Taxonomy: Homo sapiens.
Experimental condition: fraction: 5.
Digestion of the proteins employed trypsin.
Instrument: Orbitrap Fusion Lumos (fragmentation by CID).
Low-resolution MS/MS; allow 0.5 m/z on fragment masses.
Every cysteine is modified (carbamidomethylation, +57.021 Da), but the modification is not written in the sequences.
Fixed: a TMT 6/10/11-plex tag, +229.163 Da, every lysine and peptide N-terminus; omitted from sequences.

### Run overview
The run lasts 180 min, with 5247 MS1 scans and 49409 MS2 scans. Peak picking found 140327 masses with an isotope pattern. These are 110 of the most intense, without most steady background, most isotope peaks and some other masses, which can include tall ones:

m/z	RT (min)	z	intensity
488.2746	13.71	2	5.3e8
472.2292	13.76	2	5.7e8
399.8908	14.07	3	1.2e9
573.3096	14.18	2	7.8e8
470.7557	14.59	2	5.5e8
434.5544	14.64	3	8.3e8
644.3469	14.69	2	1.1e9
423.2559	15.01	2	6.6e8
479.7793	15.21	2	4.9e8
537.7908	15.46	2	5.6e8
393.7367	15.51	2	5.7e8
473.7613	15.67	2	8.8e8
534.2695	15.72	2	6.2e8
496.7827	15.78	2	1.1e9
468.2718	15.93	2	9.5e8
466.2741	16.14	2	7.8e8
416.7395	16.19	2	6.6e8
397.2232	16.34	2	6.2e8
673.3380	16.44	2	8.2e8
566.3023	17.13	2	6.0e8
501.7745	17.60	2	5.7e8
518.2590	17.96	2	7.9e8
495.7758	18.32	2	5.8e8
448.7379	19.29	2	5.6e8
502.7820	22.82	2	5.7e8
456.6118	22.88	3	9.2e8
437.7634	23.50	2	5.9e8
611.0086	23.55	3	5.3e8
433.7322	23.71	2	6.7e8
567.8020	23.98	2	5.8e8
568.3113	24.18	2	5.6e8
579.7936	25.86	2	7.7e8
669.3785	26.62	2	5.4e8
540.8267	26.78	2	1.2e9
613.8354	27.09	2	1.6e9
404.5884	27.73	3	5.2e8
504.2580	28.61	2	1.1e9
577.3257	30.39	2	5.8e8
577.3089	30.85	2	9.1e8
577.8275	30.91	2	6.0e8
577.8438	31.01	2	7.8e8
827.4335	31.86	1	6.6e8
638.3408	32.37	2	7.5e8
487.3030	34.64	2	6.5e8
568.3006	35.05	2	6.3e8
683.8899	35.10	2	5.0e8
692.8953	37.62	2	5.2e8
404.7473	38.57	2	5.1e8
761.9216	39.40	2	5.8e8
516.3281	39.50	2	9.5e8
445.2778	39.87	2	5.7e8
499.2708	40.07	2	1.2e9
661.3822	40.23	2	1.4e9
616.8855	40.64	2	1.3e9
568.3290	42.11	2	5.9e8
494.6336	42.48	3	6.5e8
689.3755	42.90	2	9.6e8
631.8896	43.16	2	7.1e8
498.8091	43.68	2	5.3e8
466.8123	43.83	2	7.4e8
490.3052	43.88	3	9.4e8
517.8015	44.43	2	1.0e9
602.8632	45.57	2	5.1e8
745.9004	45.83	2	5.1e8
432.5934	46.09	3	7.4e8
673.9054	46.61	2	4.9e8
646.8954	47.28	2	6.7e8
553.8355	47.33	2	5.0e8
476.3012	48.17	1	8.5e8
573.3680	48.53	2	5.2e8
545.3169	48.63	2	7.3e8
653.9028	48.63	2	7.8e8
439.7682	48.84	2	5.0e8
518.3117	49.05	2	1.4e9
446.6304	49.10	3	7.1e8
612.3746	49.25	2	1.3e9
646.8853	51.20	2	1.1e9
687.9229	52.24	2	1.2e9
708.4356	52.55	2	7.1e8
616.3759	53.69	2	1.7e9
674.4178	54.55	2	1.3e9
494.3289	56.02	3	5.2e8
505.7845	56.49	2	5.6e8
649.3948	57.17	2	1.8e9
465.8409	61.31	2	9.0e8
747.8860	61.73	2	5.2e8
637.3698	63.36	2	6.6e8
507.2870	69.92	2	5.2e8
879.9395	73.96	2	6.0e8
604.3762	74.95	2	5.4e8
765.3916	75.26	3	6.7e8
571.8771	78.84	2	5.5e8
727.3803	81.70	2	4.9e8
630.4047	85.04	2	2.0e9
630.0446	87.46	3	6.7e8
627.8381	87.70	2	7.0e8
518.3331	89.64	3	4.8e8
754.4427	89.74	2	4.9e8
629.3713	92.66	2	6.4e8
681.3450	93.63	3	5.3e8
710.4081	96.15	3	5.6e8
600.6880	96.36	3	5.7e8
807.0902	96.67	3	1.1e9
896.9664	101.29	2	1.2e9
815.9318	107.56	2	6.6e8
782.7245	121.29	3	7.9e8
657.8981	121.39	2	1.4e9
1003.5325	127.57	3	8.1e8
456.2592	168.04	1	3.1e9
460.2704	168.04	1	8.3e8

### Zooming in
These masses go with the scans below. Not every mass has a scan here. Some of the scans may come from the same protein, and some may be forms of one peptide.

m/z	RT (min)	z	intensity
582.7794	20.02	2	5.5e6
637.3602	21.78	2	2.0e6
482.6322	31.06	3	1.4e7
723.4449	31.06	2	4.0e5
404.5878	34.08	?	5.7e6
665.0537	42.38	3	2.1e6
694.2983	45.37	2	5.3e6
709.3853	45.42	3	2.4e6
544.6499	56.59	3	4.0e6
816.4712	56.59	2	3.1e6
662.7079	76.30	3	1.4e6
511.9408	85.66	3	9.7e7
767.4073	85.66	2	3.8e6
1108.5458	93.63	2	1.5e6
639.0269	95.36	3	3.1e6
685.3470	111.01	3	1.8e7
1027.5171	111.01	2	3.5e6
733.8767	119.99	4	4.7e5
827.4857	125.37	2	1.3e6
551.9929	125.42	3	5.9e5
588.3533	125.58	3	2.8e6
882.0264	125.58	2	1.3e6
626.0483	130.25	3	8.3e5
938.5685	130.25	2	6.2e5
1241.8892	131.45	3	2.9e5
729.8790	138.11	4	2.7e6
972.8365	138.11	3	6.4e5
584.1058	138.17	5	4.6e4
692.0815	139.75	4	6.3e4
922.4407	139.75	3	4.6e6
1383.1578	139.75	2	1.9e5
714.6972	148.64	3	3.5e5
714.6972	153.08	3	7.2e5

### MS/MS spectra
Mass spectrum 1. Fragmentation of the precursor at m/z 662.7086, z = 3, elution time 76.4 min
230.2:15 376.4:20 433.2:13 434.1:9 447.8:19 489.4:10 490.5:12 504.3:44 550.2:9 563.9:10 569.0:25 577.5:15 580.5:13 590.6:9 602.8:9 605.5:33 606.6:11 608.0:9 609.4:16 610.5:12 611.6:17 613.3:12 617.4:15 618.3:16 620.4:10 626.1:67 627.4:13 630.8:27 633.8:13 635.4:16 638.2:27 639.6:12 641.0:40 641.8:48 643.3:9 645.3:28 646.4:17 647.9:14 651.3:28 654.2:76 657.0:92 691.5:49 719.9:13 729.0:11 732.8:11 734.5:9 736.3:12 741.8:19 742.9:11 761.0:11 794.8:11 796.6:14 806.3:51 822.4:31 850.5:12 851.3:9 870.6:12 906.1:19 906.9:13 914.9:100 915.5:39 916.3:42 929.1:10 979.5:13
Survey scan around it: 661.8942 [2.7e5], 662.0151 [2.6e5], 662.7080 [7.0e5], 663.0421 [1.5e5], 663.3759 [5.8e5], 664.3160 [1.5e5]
Labelled peaks: 657.0 -> precursor-H2O+++; 626.1 -> b6++; 806.3 -> b9++; 691.5 -> b7++; 504.3 -> y2; 605.5 -> y3; 569.0 -> b5++; 376.4 -> y1; 447.8 -> b3++; 979.5 -> y6; 850.5 -> y5; 736.3 -> y4; 490.5 -> y6++; 606.6 -> y3 13C; 734.5 -> b2
Leading candidate: KFCLENMTQK (99%)
Protein: Dystonin (DST, Q03001)

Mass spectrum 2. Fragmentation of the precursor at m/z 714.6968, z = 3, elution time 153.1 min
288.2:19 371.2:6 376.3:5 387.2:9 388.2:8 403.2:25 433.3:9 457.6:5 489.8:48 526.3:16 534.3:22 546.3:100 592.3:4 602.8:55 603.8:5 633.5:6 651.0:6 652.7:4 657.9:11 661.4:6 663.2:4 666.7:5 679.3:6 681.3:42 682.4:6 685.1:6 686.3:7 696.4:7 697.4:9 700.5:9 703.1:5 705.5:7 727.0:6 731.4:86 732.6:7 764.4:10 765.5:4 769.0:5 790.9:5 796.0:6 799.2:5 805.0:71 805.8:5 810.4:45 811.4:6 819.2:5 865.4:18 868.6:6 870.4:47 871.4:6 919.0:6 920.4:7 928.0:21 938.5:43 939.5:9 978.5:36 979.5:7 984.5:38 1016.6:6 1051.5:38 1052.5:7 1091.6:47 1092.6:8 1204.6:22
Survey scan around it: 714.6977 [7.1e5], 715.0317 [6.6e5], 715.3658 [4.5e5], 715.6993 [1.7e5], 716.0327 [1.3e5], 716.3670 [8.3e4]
Labelled peaks: 546.3 -> b8++; 731.4 -> b11++; 805.0 -> b12++; 602.8 -> b9++; 489.8 -> b7++; 1091.6 -> b8; 870.4 -> b13++; 810.4 -> y6; 938.5 -> y7; 681.3 -> y5; 984.5 -> b15++; 1051.5 -> y8; 978.5 -> b7; 403.2 -> y3; 1204.6 -> b9; 534.3 -> y4; 928.0 -> b14++; 288.2 -> y2; 865.4 -> b6; 526.3 -> y8++; 657.9 -> b10-H2O++; 433.3 -> b6++; 939.5 -> y7 13C; 1092.6 -> b8 13C; 979.5 -> b7 13C; 920.4 -> y7-H2O; 1052.5 -> y8 13C; 811.4 -> y6 13C; 919.0 -> b14-H2O++; 796.0 -> b12-H2O++; 661.4 -> b4-H2O; 682.4 -> y5 13C; 679.3 -> b4; 592.3 -> b3
Leading candidate: M[Oxidation]QSSADLIIQEFMDLR (99%)
Protein: Dystonin (DST, Q03001)

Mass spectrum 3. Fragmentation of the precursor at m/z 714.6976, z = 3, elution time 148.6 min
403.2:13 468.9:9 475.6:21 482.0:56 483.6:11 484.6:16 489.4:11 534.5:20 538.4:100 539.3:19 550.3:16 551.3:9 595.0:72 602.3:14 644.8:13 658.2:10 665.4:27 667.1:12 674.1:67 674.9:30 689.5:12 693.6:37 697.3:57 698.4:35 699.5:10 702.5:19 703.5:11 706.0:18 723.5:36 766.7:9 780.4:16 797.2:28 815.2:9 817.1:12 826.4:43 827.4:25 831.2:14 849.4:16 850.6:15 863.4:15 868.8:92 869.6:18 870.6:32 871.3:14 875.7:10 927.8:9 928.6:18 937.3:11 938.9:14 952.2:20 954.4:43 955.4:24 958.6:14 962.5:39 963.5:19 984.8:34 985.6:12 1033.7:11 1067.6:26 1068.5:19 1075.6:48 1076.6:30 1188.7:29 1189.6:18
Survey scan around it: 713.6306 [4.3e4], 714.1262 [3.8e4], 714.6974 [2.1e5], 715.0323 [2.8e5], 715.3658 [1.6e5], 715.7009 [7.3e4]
Same precursor as scan 2, but 5 min earlier. A modification may sit on another residue here, which would move the fragments between the two sites. The peaks in common include that scan's b13++, b15++ and y3.
Labelled peaks: 538.4 -> b8++; 595.0 -> b9++; 697.3 -> y5; 1075.6 -> b8; 954.4 -> y7; 826.4 -> y6; 962.5 -> b7; 723.5 -> b11++; 984.8 -> b15++; 870.6 -> b13++; 1076.6 -> b8 13C; 1188.7 -> b9; 797.2 -> b12++; 1067.6 -> y8; 955.4 -> y7 13C; 534.5 -> y8++; 963.5 -> b7 13C; 1068.5 -> y8 13C; 1189.6 -> b9 13C; 550.3 -> y4; 849.4 -> b6; 403.2 -> y3; 489.4 -> b2
Leading candidate: MQSSADLIIQEFM[Oxidation]DLR (99%)
Protein: Dystonin (DST, Q03001)

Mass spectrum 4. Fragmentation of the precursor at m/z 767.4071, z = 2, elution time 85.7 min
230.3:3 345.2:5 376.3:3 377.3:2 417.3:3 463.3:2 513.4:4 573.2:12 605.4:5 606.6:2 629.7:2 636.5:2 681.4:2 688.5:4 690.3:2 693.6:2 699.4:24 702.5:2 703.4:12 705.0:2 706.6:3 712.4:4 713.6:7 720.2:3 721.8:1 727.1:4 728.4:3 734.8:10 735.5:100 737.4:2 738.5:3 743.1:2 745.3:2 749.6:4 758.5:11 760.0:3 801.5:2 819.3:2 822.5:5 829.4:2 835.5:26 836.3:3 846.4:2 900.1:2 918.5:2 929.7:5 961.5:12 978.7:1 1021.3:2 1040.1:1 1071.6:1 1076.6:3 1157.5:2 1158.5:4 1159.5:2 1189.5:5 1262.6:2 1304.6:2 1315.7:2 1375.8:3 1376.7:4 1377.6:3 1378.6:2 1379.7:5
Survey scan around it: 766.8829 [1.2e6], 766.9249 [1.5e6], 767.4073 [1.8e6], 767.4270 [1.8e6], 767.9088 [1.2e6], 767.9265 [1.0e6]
Labelled peaks: 835.5 -> b5; 699.4 -> y3; 961.5 -> y5; 703.4 -> b4-NH3; 573.2 -> b3; 758.5 -> precursor-H2O++; 345.2 -> b1; 1189.5 -> y7; 1158.5 -> b7; 513.4 -> y2; 376.3 -> y1; 836.3 -> b5 13C; 1076.6 -> y6; 702.5 -> b4-H2O; 1159.5 -> b7 13C
Leading candidate: DLDFDWHK (99%)
Protein: Dystonin (DST, Q03001)

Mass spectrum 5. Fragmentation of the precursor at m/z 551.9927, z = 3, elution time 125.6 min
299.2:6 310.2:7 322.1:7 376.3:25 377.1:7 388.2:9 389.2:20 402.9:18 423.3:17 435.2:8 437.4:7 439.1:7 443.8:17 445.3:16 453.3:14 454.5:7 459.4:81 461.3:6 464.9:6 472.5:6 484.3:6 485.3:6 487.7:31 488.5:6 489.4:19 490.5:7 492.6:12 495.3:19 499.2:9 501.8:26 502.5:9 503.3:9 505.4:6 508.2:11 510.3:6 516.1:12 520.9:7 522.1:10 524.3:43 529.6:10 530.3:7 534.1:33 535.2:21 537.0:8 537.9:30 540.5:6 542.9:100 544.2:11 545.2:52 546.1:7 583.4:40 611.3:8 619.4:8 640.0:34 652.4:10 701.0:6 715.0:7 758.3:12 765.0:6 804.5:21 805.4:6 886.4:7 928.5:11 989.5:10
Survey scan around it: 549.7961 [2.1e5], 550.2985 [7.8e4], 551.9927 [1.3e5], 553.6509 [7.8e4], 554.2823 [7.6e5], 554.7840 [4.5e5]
Labelled peaks: 583.4 -> b8++; 640.0 -> b9++; 501.8 -> b7++; 376.3 -> y1; 489.4 -> y2; 445.3 -> b6++; 758.3 -> b5; 544.2 -> b3; 652.4 -> y3; 377.1 -> y1 13C; 490.5 -> y2 13C
Leading candidate: SNIVDMLYLK (90%)
Protein: Metal transporter CNNM3 (CNNM3, Q8NE01)

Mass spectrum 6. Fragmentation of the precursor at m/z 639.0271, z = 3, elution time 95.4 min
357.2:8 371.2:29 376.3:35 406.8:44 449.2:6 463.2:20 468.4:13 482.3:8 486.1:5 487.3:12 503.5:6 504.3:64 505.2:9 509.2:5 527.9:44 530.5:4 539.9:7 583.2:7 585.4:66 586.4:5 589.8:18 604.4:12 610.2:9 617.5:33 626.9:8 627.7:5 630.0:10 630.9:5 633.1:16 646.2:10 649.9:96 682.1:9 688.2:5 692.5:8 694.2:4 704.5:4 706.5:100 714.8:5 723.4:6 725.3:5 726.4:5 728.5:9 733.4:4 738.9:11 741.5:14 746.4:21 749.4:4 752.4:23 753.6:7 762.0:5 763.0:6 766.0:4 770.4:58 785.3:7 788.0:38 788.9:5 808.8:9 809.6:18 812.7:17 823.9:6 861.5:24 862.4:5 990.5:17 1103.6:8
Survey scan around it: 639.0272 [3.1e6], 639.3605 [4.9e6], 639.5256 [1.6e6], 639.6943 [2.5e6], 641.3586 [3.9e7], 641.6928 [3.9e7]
Labelled peaks: 706.5 -> b10++; 649.9 -> b9++; 585.4 -> b8++; 504.3 -> y2; 770.4 -> b11++; 527.9 -> b7++; 406.8 -> b5++; 376.3 -> y1; 617.5 -> y3; 371.2 -> b4++; 861.5 -> y5; 746.4 -> y4; 463.2 -> b6++; 990.5 -> y6; 633.1 -> precursor-H2O+++; 741.5 -> b4; 604.4 -> b3; 728.5 -> y4-H2O; 505.2 -> y2 13C; 1103.6 -> y7; 723.4 -> b4-H2O; 862.4 -> y5 13C
Leading candidate: QVFHALEDELQK (99%)
Protein: Dystonin (DST, Q03001)

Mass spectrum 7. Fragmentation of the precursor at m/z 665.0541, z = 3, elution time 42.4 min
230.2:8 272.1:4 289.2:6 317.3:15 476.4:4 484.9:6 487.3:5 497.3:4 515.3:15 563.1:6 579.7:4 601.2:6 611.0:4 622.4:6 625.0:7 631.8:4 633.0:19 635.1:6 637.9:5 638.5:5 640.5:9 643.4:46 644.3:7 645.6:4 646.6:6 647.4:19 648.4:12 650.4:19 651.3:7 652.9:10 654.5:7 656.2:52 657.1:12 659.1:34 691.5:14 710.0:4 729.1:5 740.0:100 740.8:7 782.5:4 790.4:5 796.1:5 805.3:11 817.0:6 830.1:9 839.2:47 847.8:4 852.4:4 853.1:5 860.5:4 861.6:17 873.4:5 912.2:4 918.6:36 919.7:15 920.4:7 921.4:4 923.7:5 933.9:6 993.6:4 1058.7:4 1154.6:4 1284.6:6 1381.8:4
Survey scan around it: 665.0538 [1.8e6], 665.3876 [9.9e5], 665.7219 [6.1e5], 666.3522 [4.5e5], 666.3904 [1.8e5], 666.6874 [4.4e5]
Labelled peaks: 740.0 -> y12++; 656.2 -> y6; 839.2 -> y14++; 643.4 -> y10++; 659.1 -> precursor-H2O+++; 861.6 -> b13++; 317.3 -> b1; 515.3 -> b3; 691.5 -> y11++ or b5-H2O; 657.1 -> y6 13C; 805.3 -> b12++; 830.1 -> y14-H2O++; 289.2 -> a1; 1284.6 -> y10; 487.3 -> a3; 790.4 -> y13++; 497.3 -> b3-H2O; 1381.8 -> y11; 272.1 -> y2
Leading candidate: SPTPPPSSKPSSIPR (99%)
Protein: Transcription factor SPT20 homolog (SUPT20H, Q8NEM7)

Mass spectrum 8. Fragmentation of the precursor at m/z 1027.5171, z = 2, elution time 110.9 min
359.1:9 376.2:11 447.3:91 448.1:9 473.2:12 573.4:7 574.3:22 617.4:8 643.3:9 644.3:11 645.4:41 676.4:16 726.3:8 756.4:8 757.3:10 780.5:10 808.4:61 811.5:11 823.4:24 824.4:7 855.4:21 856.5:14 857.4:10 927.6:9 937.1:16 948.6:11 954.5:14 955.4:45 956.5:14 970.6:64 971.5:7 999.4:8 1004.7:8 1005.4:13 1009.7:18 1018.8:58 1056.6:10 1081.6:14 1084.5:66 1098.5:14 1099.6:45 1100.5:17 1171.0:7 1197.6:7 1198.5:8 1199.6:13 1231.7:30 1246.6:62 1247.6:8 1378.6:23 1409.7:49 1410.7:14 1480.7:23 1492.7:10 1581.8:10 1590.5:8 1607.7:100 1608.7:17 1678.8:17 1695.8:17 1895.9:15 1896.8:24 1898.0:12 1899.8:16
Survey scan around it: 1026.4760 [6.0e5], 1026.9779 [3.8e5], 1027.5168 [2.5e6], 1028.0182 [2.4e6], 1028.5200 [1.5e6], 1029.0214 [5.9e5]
Labelled peaks: 1607.7 -> b11; 447.3 -> y2; 1084.5 -> b7; 970.6 -> y6; 1246.6 -> y8; 808.4 -> b5; 1018.8 -> precursor-H2O++; 1409.7 -> y9; 955.4 -> b6; 1099.6 -> y7; 645.4 -> b4; 1231.7 -> b8; 823.4 -> y5; 1480.7 -> y10; 1378.6 -> b9; 574.3 -> b3; 1608.7 -> b11 13C; 1100.5 -> y7 13C; 1678.8 -> b12; 1695.8 -> y12; 676.4 -> y4; 1081.6 -> y7-H2O; 1410.7 -> y9 13C; 956.5 -> b6 13C; 473.2 -> b2; 376.2 -> y1; 1581.8 -> y11; 780.5 -> a5; 1492.7 -> b10; 1056.6 -> a7; 359.1 -> b1; 1247.6 -> y8 13C; 617.4 -> a4; 824.4 -> y5 13C; 971.5 -> y6 13C
Leading candidate: ENTAYFEFFNDAK (99%)
Protein: Dystonin (DST, Q03001)

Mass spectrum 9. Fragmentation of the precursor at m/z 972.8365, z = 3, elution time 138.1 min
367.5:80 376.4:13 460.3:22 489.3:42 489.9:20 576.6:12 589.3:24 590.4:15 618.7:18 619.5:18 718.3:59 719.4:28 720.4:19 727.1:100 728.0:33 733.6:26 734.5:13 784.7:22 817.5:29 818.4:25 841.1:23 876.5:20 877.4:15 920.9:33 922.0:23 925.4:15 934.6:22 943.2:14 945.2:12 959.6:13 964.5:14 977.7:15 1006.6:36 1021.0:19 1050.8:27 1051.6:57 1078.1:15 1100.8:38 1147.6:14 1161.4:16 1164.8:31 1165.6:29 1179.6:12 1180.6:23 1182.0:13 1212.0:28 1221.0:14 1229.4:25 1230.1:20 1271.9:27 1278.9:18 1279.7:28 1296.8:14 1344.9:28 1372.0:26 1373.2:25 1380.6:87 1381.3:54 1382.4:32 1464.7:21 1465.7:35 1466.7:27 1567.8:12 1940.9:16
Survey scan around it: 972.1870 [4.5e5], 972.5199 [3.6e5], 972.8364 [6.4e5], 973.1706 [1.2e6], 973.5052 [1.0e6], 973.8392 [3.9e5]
Labelled peaks: 727.1 -> y8++; 367.5 -> y2++; 718.3 -> b4; 1051.6 -> b7; 489.3 -> y4++; 1164.8 -> y16++; 817.5 -> b5; 719.4 -> b4 13C; 1050.8 -> y14++; 733.6 -> y2; 1229.4 -> y17++; 589.3 -> b3; 841.1 -> y10++; 784.7 -> y9++; 460.3 -> b2; 1464.7 -> b11; 876.5 -> y11++; 618.7 -> b9++; 1278.9 -> y18++; 977.7 -> y4; 964.5 -> b6; 1147.6 -> b8-H2O; 734.5 -> y2 13C; 376.4 -> y1; 959.6 -> y4-H2O; 1179.6 -> y6; 1567.8 -> y9
Leading candidate: MVEEVFSNAIDCLSDEDKK (99%)
Protein: Exosome RNA helicase MTR4 (MTREX, P42285)

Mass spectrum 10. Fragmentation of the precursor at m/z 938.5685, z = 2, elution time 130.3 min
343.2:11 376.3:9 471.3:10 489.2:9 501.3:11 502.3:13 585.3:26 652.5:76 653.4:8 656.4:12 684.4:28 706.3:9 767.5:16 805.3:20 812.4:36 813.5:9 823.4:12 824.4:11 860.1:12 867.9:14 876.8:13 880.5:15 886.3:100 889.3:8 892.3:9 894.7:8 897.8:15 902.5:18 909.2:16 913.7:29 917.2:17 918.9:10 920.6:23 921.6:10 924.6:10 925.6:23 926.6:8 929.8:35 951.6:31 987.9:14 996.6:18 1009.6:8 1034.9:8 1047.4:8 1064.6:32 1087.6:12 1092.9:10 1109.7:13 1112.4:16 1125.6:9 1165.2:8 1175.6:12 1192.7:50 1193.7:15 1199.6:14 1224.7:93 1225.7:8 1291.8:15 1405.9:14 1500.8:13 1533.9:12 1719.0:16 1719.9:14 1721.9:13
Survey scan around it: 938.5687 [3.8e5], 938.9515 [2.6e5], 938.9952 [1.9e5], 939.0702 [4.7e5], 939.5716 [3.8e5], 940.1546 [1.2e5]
Labelled peaks: 1224.7 -> b9; 652.5 -> y3; 1192.7 -> y8; 812.4 -> b5; 929.8 -> precursor-H2O++; 1064.6 -> y7; 951.6 -> y6; 684.4 -> b4; 585.3 -> b3; 925.6 -> b6; 996.6 -> b7; 767.5 -> y4 or y11++; 1193.7 -> y8 13C; 880.5 -> y5; 1291.8 -> y9; 1405.9 -> y10; 1500.8 -> b11; 1109.7 -> b8; 656.4 -> a4; 1533.9 -> y11; 343.2 -> b1; 471.3 -> b2; 489.2 -> y2; 376.3 -> y1; 813.5 -> b5 13C; 926.6 -> b6 13C; 653.4 -> y3 13C; 1225.7 -> b9 13C
Leading candidate: LQNVQIALDYLK (99%)
Protein: Dystonin (DST, Q03001)

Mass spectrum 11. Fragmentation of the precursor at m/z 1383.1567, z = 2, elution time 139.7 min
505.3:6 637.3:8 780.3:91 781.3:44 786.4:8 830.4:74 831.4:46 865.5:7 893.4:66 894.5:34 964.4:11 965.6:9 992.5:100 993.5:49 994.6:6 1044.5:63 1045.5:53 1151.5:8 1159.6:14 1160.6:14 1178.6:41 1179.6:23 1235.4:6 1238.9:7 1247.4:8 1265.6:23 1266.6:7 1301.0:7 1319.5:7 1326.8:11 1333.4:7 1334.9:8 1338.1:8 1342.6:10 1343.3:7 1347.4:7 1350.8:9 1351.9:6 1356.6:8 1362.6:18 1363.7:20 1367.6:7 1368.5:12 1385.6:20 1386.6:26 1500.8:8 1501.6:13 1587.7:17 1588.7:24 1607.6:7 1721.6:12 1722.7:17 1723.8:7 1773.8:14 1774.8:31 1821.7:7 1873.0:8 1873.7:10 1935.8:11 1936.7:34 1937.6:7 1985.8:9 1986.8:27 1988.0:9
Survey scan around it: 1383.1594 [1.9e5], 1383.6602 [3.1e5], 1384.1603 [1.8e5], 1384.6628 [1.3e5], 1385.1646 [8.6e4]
Labelled peaks: 992.5 -> b7; 780.3 -> b5; 830.4 -> y7; 893.4 -> b6; 1044.5 -> y9; 1045.5 -> y9 13C; 993.5 -> b7 13C; 831.4 -> y7 13C; 781.3 -> b5 13C; 1178.6 -> b8; 894.5 -> b6 13C; 1588.7 -> b12-H2O; 1179.6 -> b8 13C; 1265.6 -> b9; 1385.6 -> y12; 1362.6 -> b10-H2O; 1587.7 -> y14; 1160.6 -> b8-H2O; 1773.8 -> y15; 1159.6 -> y10; 1721.6 -> b13; 1935.8 -> b15; 1985.8 -> y17; 1873.0 -> y16; 1500.8 -> y13; 637.3 -> a4; 1266.6 -> b9 13C; 865.5 -> a6; 1367.6 -> y12-H2O; 505.3 -> b3
Leading candidate: GAFCDLVWSDPEDVDTWAISPR (90%)
Protein: Serine/threonine-protein phosphatase 6 catalytic subunit (PPP6C, O00743)

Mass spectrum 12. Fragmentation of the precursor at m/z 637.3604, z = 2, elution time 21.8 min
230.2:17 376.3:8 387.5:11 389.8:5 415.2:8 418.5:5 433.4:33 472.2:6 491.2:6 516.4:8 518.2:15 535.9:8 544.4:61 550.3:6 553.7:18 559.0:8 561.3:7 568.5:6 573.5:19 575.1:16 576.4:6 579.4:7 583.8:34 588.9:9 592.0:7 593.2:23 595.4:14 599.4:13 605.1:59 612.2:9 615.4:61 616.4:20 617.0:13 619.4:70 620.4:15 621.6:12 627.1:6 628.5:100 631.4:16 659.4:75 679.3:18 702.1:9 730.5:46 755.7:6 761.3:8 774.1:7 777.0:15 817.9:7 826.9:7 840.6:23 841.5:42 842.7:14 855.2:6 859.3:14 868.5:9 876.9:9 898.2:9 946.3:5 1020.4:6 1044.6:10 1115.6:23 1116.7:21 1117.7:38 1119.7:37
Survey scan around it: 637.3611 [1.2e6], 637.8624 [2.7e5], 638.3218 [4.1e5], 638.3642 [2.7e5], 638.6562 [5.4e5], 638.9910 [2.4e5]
Labelled peaks: 628.5 -> precursor-H2O++; 659.4 -> y4; 544.4 -> b3; 615.4 -> b4; 730.5 -> y5; 841.5 -> b6; 433.4 -> y2; 616.4 -> b4 13C; 842.7 -> b6 13C; 387.5 -> a2; 516.4 -> a3; 376.3 -> y1; 415.2 -> b2
Leading candidate: GQEAPEGK (98%)
Protein: Solute carrier family 38 member 10 (SLC38A10, Q9HBR0)

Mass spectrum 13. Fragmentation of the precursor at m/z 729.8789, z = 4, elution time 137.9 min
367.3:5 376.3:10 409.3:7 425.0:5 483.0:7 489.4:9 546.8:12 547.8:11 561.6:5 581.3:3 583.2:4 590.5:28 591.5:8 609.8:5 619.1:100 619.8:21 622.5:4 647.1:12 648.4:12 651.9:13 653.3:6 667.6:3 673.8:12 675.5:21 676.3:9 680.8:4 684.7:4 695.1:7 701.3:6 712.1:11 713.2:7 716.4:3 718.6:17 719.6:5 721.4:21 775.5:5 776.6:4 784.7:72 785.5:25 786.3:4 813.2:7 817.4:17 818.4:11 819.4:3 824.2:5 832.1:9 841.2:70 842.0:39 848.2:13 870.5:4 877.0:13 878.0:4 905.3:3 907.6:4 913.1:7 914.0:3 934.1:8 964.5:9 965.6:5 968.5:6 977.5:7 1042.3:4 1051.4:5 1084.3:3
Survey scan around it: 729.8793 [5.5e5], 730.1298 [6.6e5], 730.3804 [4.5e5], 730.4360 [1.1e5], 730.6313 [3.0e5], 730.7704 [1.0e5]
The same neutral mass as scan 9, in a different charge state and at about the same time. Shared peaks include scan 9's b5, b6, b7, b9++, y1, y4++, y9++ and y10++.
Labelled peaks: 619.1 -> b9++; 784.7 -> y9++; 841.2 -> y10++; 590.5 -> y6++; 675.5 -> b10++; 817.4 -> b5; 651.9 -> y13+++; 647.1 -> y7++; 546.8 -> y5++; 818.4 -> b5 13C; 376.3 -> y1; 964.5 -> b6; 489.4 -> y4++; 832.1 -> y10-H2O++; 913.1 -> b14++; 965.6 -> b6 13C; 1051.4 -> b7
Leading candidate: MVEEVFSNAIDCLSDEDKK (99%)
Protein: Exosome RNA helicase MTR4 (MTREX, P42285)

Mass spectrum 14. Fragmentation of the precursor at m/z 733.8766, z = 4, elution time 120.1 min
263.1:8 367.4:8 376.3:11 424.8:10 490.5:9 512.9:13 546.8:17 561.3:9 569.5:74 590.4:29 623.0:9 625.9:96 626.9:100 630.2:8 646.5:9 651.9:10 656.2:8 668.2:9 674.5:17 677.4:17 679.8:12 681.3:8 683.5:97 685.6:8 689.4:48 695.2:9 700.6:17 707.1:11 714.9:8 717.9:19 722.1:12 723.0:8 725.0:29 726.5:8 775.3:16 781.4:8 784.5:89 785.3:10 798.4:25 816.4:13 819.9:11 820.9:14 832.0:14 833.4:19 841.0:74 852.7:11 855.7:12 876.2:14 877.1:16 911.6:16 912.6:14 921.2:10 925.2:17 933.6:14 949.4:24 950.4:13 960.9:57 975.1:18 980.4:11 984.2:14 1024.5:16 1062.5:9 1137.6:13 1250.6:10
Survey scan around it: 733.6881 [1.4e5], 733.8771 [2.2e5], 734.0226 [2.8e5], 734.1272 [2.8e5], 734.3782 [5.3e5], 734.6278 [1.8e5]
Relative to scan 9, the neutral mass is about 15.99 Da heavier. Shared peaks include that scan's y1, y2++, y9++ and y10++. Moved by the same mass, divided by the ion's charge: scan 9's b5 to 833.4, b6 to 980.4, b9++ to 626.9.
Labelled peaks: 626.9 -> b9++; 683.5 -> b10++; 784.5 -> y9++; 841.0 -> y10++; 590.4 -> y6++; 833.4 -> b5; 674.5 -> b10-H2O++; 546.8 -> y5++; 933.6 -> y12++; 820.9 -> b12++; 819.9 -> y17+++; 980.4 -> b6; 376.3 -> y1; 921.2 -> b14++; 424.8 -> y3++; 651.9 -> y13+++; 623.0 -> y12+++; 561.3 -> y10+++; 367.4 -> y2++
Leading candidate: M[Oxidation]VEEVFSNAIDCLSDEDKK (99%)
Protein: Exosome RNA helicase MTR4 (MTREX, P42285)

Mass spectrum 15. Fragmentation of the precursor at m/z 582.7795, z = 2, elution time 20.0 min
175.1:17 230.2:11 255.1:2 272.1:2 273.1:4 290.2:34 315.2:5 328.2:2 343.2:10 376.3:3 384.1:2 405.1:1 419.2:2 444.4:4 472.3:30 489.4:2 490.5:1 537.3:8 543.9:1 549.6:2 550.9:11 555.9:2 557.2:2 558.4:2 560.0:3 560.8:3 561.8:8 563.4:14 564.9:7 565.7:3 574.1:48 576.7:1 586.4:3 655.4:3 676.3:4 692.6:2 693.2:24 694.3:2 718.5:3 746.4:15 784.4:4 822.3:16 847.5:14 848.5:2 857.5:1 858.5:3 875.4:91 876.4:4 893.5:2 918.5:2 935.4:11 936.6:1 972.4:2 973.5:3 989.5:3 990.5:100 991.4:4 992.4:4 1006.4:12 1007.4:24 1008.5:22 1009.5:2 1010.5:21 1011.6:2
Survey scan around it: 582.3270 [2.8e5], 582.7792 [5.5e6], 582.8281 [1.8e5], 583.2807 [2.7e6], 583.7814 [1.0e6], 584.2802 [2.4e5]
Labelled peaks: 990.5 -> b6; 875.4 -> b5; 574.1 -> precursor-H2O++; 290.2 -> y2; 472.3 -> b2; 693.2 -> y5; 175.1 -> y1; 822.3 -> y6; 746.4 -> b4; 847.5 -> a5; 343.2 -> b1; 315.2 -> a1; 273.1 -> y2-NH3; 876.4 -> b5 13C; 991.4 -> b6 13C; 444.4 -> a2; 676.3 -> y5-NH3; 973.5 -> b6-NH3; 858.5 -> b5-NH3; 586.4 -> b3; 718.5 -> a4; 419.2 -> y3; 694.3 -> y5 13C
Leading candidate: LENCEDR (99%)
Protein: Dystonin (DST, Q03001)

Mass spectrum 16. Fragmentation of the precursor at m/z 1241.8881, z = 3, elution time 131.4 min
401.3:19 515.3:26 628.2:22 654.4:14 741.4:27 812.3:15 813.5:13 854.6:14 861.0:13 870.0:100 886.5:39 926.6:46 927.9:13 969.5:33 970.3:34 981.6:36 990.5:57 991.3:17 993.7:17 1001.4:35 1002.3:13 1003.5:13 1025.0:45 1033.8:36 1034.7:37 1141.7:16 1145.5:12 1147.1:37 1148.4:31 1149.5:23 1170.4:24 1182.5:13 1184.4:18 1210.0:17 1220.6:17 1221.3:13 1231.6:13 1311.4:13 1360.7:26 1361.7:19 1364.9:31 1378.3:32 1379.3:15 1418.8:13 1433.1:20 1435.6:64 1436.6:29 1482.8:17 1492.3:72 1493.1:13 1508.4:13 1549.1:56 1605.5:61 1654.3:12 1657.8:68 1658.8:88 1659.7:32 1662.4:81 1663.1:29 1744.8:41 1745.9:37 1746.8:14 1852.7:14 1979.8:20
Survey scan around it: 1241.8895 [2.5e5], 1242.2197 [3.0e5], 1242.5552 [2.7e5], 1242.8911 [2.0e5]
Labelled peaks: 870.0 -> b13++; 1662.4 -> b27++; 1492.3 -> b24++; 1657.8 -> y14; 1435.6 -> b23++; 1605.5 -> b26++ or b12-H2O; 990.5 -> b15++; 1549.1 -> b25++; 926.6 -> b14++; 1025.0 -> b16-H2O++; 1744.8 -> y15; 886.5 -> b6; 1745.9 -> y15 13C; 1147.1 -> b18++; 1033.8 -> b16++; 1001.4 -> b7; 969.5 -> y8; 1378.3 -> b22++; 1148.4 -> b8; 741.4 -> y6; 515.3 -> y4; 1360.7 -> y11; 1149.5 -> b8 13C; 628.2 -> y5; 1979.8 -> b15; 1361.7 -> y11 13C; 401.3 -> y3; 993.7 -> y17++; 812.3 -> b12++; 854.6 -> y7; 1182.5 -> b19++; 1508.4 -> b11; 927.9 -> y16-H2O++; 1002.3 -> b7 13C; 1231.6 -> y10
Leading candidate: HDDSSDN[Deamidated]FCEADDIQSPEAEYVDLLLNPER (95%)
Protein: ERO1-like protein alpha (ERO1A, Q96HE7)

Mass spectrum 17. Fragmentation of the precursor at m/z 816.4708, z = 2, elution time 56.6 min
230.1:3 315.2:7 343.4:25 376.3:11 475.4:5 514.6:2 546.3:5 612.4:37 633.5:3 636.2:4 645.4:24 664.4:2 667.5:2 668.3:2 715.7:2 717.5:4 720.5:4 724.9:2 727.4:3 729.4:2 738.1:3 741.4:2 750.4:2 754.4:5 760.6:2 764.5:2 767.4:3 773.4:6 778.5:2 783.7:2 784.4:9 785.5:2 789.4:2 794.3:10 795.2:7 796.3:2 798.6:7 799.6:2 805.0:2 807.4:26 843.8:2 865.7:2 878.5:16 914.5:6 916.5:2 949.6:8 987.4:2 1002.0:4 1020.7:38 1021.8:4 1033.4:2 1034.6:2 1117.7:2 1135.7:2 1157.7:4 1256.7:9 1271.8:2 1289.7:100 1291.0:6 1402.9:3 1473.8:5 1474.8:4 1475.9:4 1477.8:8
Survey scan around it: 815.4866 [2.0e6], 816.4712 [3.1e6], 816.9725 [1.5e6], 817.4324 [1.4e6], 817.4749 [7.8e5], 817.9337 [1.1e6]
Labelled peaks: 1289.7 -> y12; 1020.7 -> y9; 612.4 -> b4; 343.4 -> b1; 645.4 -> y12++; 878.5 -> y7; 376.3 -> y1; 1256.7 -> b12; 949.6 -> y8; 315.2 -> a1; 546.3 -> y3; 754.4 -> b6; 720.5 -> y5; 1021.8 -> y9 13C; 1157.7 -> b11; 633.5 -> y4; 1135.7 -> y10; 1271.8 -> y12-H2O; 789.4 -> y6-H2O; 1117.7 -> y10-H2O
Leading candidate: LPGDAAASSSAVK (99%)
Protein: RNA polymerase I-specific transcription initiation factor RRN3 (RRN3, Q9NYV6)

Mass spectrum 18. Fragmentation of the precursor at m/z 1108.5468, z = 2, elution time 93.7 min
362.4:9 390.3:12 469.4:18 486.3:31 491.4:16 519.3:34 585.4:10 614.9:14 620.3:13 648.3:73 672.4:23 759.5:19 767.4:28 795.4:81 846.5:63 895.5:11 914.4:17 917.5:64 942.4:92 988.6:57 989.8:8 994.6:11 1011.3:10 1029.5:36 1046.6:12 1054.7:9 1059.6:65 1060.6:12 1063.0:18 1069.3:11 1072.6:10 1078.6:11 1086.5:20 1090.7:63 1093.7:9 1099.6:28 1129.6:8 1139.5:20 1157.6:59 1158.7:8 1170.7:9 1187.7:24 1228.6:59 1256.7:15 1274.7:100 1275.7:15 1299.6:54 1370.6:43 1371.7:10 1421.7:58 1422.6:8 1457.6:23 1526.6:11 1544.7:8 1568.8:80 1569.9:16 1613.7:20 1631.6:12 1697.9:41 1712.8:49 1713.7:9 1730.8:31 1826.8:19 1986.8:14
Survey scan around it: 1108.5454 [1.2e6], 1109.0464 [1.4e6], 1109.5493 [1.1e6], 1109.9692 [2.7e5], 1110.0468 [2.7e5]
Labelled peaks: 1274.7 -> y13; 942.4 -> b5; 795.4 -> b4; 1568.8 -> y15; 648.3 -> b3; 1059.6 -> y11; 917.5 -> y9; 846.5 -> y8; 1157.6 -> b7; 1228.6 -> b8; 1421.7 -> y14; 988.6 -> y10; 1299.6 -> b9; 1712.8 -> b14-H2O; 1370.6 -> b10; 1697.9 -> y16; 1029.5 -> b6; 519.3 -> b2; 1730.8 -> b14; 486.3 -> y4; 767.4 -> a4; 1099.6 -> precursor-H2O++; 1187.7 -> y12; 1457.6 -> b11; 672.4 -> y6; 1613.7 -> b13-H2O; 1139.5 -> b7-H2O; 759.5 -> y7; 1826.8 -> y17; 469.4 -> y4-NH3; 914.4 -> a5; 1569.9 -> y15 13C; 1275.7 -> y13 13C; 1256.7 -> y13-H2O; 620.3 -> a3; 1060.6 -> y11 13C; 390.3 -> b1; 1631.6 -> b13; 1371.7 -> b10 13C; 1011.3 -> b6-H2O; 585.4 -> y5; 1713.7 -> b14-H2O 13C; 1170.7 -> y12-NH3; 1422.6 -> y14 13C; 1129.6 -> a7; 1158.7 -> b7 13C; 1544.7 -> b12
Leading candidate: CEEFFSQAAASSSVPTLR (99%)
Protein: Dystonin (DST, Q03001)

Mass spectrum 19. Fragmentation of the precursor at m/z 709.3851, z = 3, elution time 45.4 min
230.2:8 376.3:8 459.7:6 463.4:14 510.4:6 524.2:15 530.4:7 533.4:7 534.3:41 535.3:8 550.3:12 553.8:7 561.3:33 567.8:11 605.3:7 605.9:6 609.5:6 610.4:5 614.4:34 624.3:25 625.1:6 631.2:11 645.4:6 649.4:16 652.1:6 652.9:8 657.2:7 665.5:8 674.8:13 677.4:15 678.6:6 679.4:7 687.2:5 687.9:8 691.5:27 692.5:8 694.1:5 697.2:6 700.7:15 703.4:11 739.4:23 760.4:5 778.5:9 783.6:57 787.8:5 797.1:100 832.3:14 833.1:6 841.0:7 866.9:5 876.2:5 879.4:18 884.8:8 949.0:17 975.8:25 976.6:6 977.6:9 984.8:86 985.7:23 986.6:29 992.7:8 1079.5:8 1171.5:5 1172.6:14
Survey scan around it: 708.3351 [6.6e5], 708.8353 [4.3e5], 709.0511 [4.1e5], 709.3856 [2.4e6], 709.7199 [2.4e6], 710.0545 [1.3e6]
Labelled peaks: 797.1 -> b10++; 783.6 -> y10++; 534.3 -> y3; 561.3 -> b3; 624.3 -> b7++; 739.4 -> b9++; 879.4 -> y6; 649.4 -> y4; 463.4 -> y2; 674.8 -> b8++; 567.8 -> b6++; 703.4 -> precursor-H2O+++; 778.5 -> y5; 1079.5 -> y8; 376.3 -> y1; 992.7 -> y7; 535.3 -> y3 13C; 841.0 -> y11++; 533.4 -> a3; 760.4 -> y5-H2O; 876.2 -> b12++
Leading candidate: SEDKESLTEDASK (99%)
Protein: Fanconi anemia group D2 protein (FANCD2, Q9BXW9)

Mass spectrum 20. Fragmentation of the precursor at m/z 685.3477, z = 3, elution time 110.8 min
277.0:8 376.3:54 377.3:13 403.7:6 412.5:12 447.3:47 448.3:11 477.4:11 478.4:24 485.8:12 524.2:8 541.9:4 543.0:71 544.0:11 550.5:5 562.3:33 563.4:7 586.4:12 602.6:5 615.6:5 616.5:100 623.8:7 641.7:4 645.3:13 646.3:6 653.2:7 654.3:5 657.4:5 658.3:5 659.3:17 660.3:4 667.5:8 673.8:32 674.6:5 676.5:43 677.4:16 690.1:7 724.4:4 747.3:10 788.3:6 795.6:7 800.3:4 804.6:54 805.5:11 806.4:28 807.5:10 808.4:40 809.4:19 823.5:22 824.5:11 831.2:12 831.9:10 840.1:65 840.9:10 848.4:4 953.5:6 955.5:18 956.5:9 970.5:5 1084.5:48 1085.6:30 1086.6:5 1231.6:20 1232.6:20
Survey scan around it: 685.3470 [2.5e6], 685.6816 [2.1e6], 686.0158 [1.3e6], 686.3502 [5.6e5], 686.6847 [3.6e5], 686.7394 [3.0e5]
The same neutral mass as scan 8, at another charge and at about the same time. Shared peaks include that scan's b6, b7, b8, y1, y2, y4, y5 and y6.
Labelled peaks: 616.5 -> b8++; 543.0 -> b7++; 840.1 -> b12++; 376.3 -> y1; 804.6 -> b11++; 1084.5 -> b7; 447.3 -> y2; 676.5 -> y4; 808.4 -> b5; 562.3 -> y3; 1085.6 -> b7 13C; 806.4 -> y5-NH3; 478.4 -> b6++; 823.5 -> y5; 1231.6 -> b8; 809.4 -> b5 13C; 955.5 -> b6; 659.3 -> y4-NH3; 677.4 -> y4 13C; 377.3 -> y1 13C; 645.3 -> b4; 485.8 -> y6++; 412.5 -> y5++; 448.3 -> y2 13C; 824.5 -> y5 13C; 747.3 -> b10++; 807.5 -> y5-NH3 13C; 956.5 -> b6 13C; 795.6 -> b11-H2O++; 690.1 -> b9++; 623.8 -> y8++; 563.4 -> y3 13C; 953.5 -> y6-NH3; 646.3 -> b4 13C; 658.3 -> y4-H2O; 550.5 -> y7++; 970.5 -> y6; 848.4 -> y12++; 660.3 -> y4-NH3 13C
Leading candidate: ENTAYFEFFNDAK (99%)
Protein: Dystonin (DST, Q03001)

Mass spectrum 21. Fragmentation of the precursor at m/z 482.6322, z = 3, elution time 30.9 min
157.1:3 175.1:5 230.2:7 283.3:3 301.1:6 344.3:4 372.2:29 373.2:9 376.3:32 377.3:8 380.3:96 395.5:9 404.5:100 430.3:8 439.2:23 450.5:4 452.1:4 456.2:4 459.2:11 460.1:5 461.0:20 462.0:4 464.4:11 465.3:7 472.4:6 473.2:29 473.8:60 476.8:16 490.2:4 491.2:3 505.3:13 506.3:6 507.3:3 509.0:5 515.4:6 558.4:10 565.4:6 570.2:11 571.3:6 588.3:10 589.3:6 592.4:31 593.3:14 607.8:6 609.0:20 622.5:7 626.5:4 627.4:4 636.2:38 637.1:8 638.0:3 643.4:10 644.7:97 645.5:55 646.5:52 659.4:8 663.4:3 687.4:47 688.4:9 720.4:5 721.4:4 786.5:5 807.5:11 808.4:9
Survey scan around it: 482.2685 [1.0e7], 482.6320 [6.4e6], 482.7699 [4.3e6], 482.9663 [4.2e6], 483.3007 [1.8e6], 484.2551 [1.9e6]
Labelled peaks: 380.3 -> y4++; 687.4 -> b4; 636.2 -> b7++; 476.8 -> precursor-H2O+++; 643.4 -> y3-NH3; 558.4 -> b3; 688.4 -> b4 13C; 430.3 -> b2; 515.4 -> y2-NH3; 565.4 -> y7++; 175.1 -> y1; 509.0 -> y6++; 786.5 -> b5; 344.3 -> b4++; 157.1 -> y1-H2O
Leading candidate: SIQEVQKR (98%)
Protein: Exosome RNA helicase MTR4 (MTREX, P42285)

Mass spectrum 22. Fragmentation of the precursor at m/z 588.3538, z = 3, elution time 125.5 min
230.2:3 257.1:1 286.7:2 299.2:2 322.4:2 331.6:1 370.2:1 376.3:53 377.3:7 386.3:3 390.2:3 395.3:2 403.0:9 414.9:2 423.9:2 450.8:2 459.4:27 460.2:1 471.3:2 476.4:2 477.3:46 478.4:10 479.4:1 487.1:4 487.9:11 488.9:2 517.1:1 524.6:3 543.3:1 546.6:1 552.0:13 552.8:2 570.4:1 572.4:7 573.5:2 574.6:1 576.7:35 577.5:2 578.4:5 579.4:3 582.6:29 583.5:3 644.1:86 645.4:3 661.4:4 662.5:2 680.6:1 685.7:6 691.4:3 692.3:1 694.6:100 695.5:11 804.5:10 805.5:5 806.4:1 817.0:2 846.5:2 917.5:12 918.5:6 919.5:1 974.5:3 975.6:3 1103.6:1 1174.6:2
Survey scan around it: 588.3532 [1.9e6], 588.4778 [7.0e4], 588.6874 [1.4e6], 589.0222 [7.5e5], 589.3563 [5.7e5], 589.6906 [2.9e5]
Labelled peaks: 694.6 -> b11++; 644.1 -> b10++; 376.3 -> y1; 477.3 -> y2; 582.6 -> precursor-H2O+++; 459.4 -> b6++; 552.0 -> b8++; 917.5 -> b6; 487.9 -> b7++; 804.5 -> b5; 478.4 -> y2 13C; 403.0 -> b5++; 572.4 -> y3-H2O; 377.3 -> y1 13C; 918.5 -> b6 13C; 805.5 -> b5 13C; 578.4 -> b9-H2O++; 661.4 -> y4; 691.4 -> b4; 974.5 -> b7; 423.9 -> y6++; 662.5 -> y4 13C; 414.9 -> y6-H2O++; 846.5 -> y6; 692.3 -> b4 13C
Leading candidate: AFENLLGQALTK (99%)
Protein: LIM domain only protein 7 (LMO7, Q8WWI1)

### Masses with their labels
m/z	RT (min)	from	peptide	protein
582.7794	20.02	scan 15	LENCEDR	DST
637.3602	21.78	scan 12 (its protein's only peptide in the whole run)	GQEAPEGK	SLC38A10 (rests on one peptide)
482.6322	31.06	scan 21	SIQEVQKR	MTREX
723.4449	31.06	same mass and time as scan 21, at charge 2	SIQEVQKR	MTREX
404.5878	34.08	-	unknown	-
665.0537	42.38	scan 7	SPTPPPSSKPSSIPR	SUPT20H
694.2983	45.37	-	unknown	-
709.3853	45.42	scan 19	SEDKESLTEDASK	FANCD2
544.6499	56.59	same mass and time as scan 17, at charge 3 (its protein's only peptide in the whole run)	LPGDAAASSSAVK	RRN3 (rests on one peptide)
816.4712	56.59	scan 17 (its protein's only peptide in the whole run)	LPGDAAASSSAVK	RRN3 (rests on one peptide)
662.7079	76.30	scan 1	KFCLENMTQK	DST
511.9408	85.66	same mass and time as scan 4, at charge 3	DLDFDWHK	DST
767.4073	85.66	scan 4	DLDFDWHK	DST
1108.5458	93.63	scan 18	CEEFFSQAAASSSVPTLR	DST
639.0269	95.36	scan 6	QVFHALEDELQK	DST
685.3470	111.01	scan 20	ENTAYFEFFNDAK	DST
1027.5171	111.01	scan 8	ENTAYFEFFNDAK	DST
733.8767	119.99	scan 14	M[Oxidation]VEEVFSNAIDCLSDEDKK	MTREX
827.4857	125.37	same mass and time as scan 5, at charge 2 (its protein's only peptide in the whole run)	SNIVDMLYLK	CNNM3 (rests on one peptide)
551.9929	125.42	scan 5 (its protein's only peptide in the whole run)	SNIVDMLYLK	CNNM3 (rests on one peptide)
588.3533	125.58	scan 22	AFENLLGQALTK	LMO7
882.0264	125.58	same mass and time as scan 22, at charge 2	AFENLLGQALTK	LMO7
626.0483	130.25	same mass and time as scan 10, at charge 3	LQNVQIALDYLK	DST
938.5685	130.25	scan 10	LQNVQIALDYLK	DST
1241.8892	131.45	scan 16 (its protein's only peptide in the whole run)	HDDSSDN[Deamidated]FCEADDIQSPEAEYVDLLLNPER	ERO1A (rests on one peptide)
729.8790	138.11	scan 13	MVEEVFSNAIDCLSDEDKK	MTREX
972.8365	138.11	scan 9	MVEEVFSNAIDCLSDEDKK	MTREX
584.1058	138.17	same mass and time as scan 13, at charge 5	MVEEVFSNAIDCLSDEDKK	MTREX
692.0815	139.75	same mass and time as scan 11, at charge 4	GAFCDLVWSDPEDVDTWAISPR	PPP6C
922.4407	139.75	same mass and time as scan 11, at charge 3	GAFCDLVWSDPEDVDTWAISPR	PPP6C
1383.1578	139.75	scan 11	GAFCDLVWSDPEDVDTWAISPR	PPP6C
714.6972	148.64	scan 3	MQSSADLIIQEFM[Oxidation]DLR	DST
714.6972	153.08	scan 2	M[Oxidation]QSSADLIIQEFMDLR	DST

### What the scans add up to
- Scans 1, 2, 3, 4, 6, 8, 10, 15, 18 and 20: 8 peptides of Dystonin (DST, Q03001). These scans cover residues 93-104, 803-815, 1079-1085, 1130-1147, 1227-1238, 1254-1261, 1389-1404 and 5054-5063 of its 7570 residues.
- Scans 9, 13, 14 and 21: 2 peptides of Exosome RNA helicase MTR4 (MTREX, P42285). These scans cover residues 419-437 and 762-769 of its 1042 residues.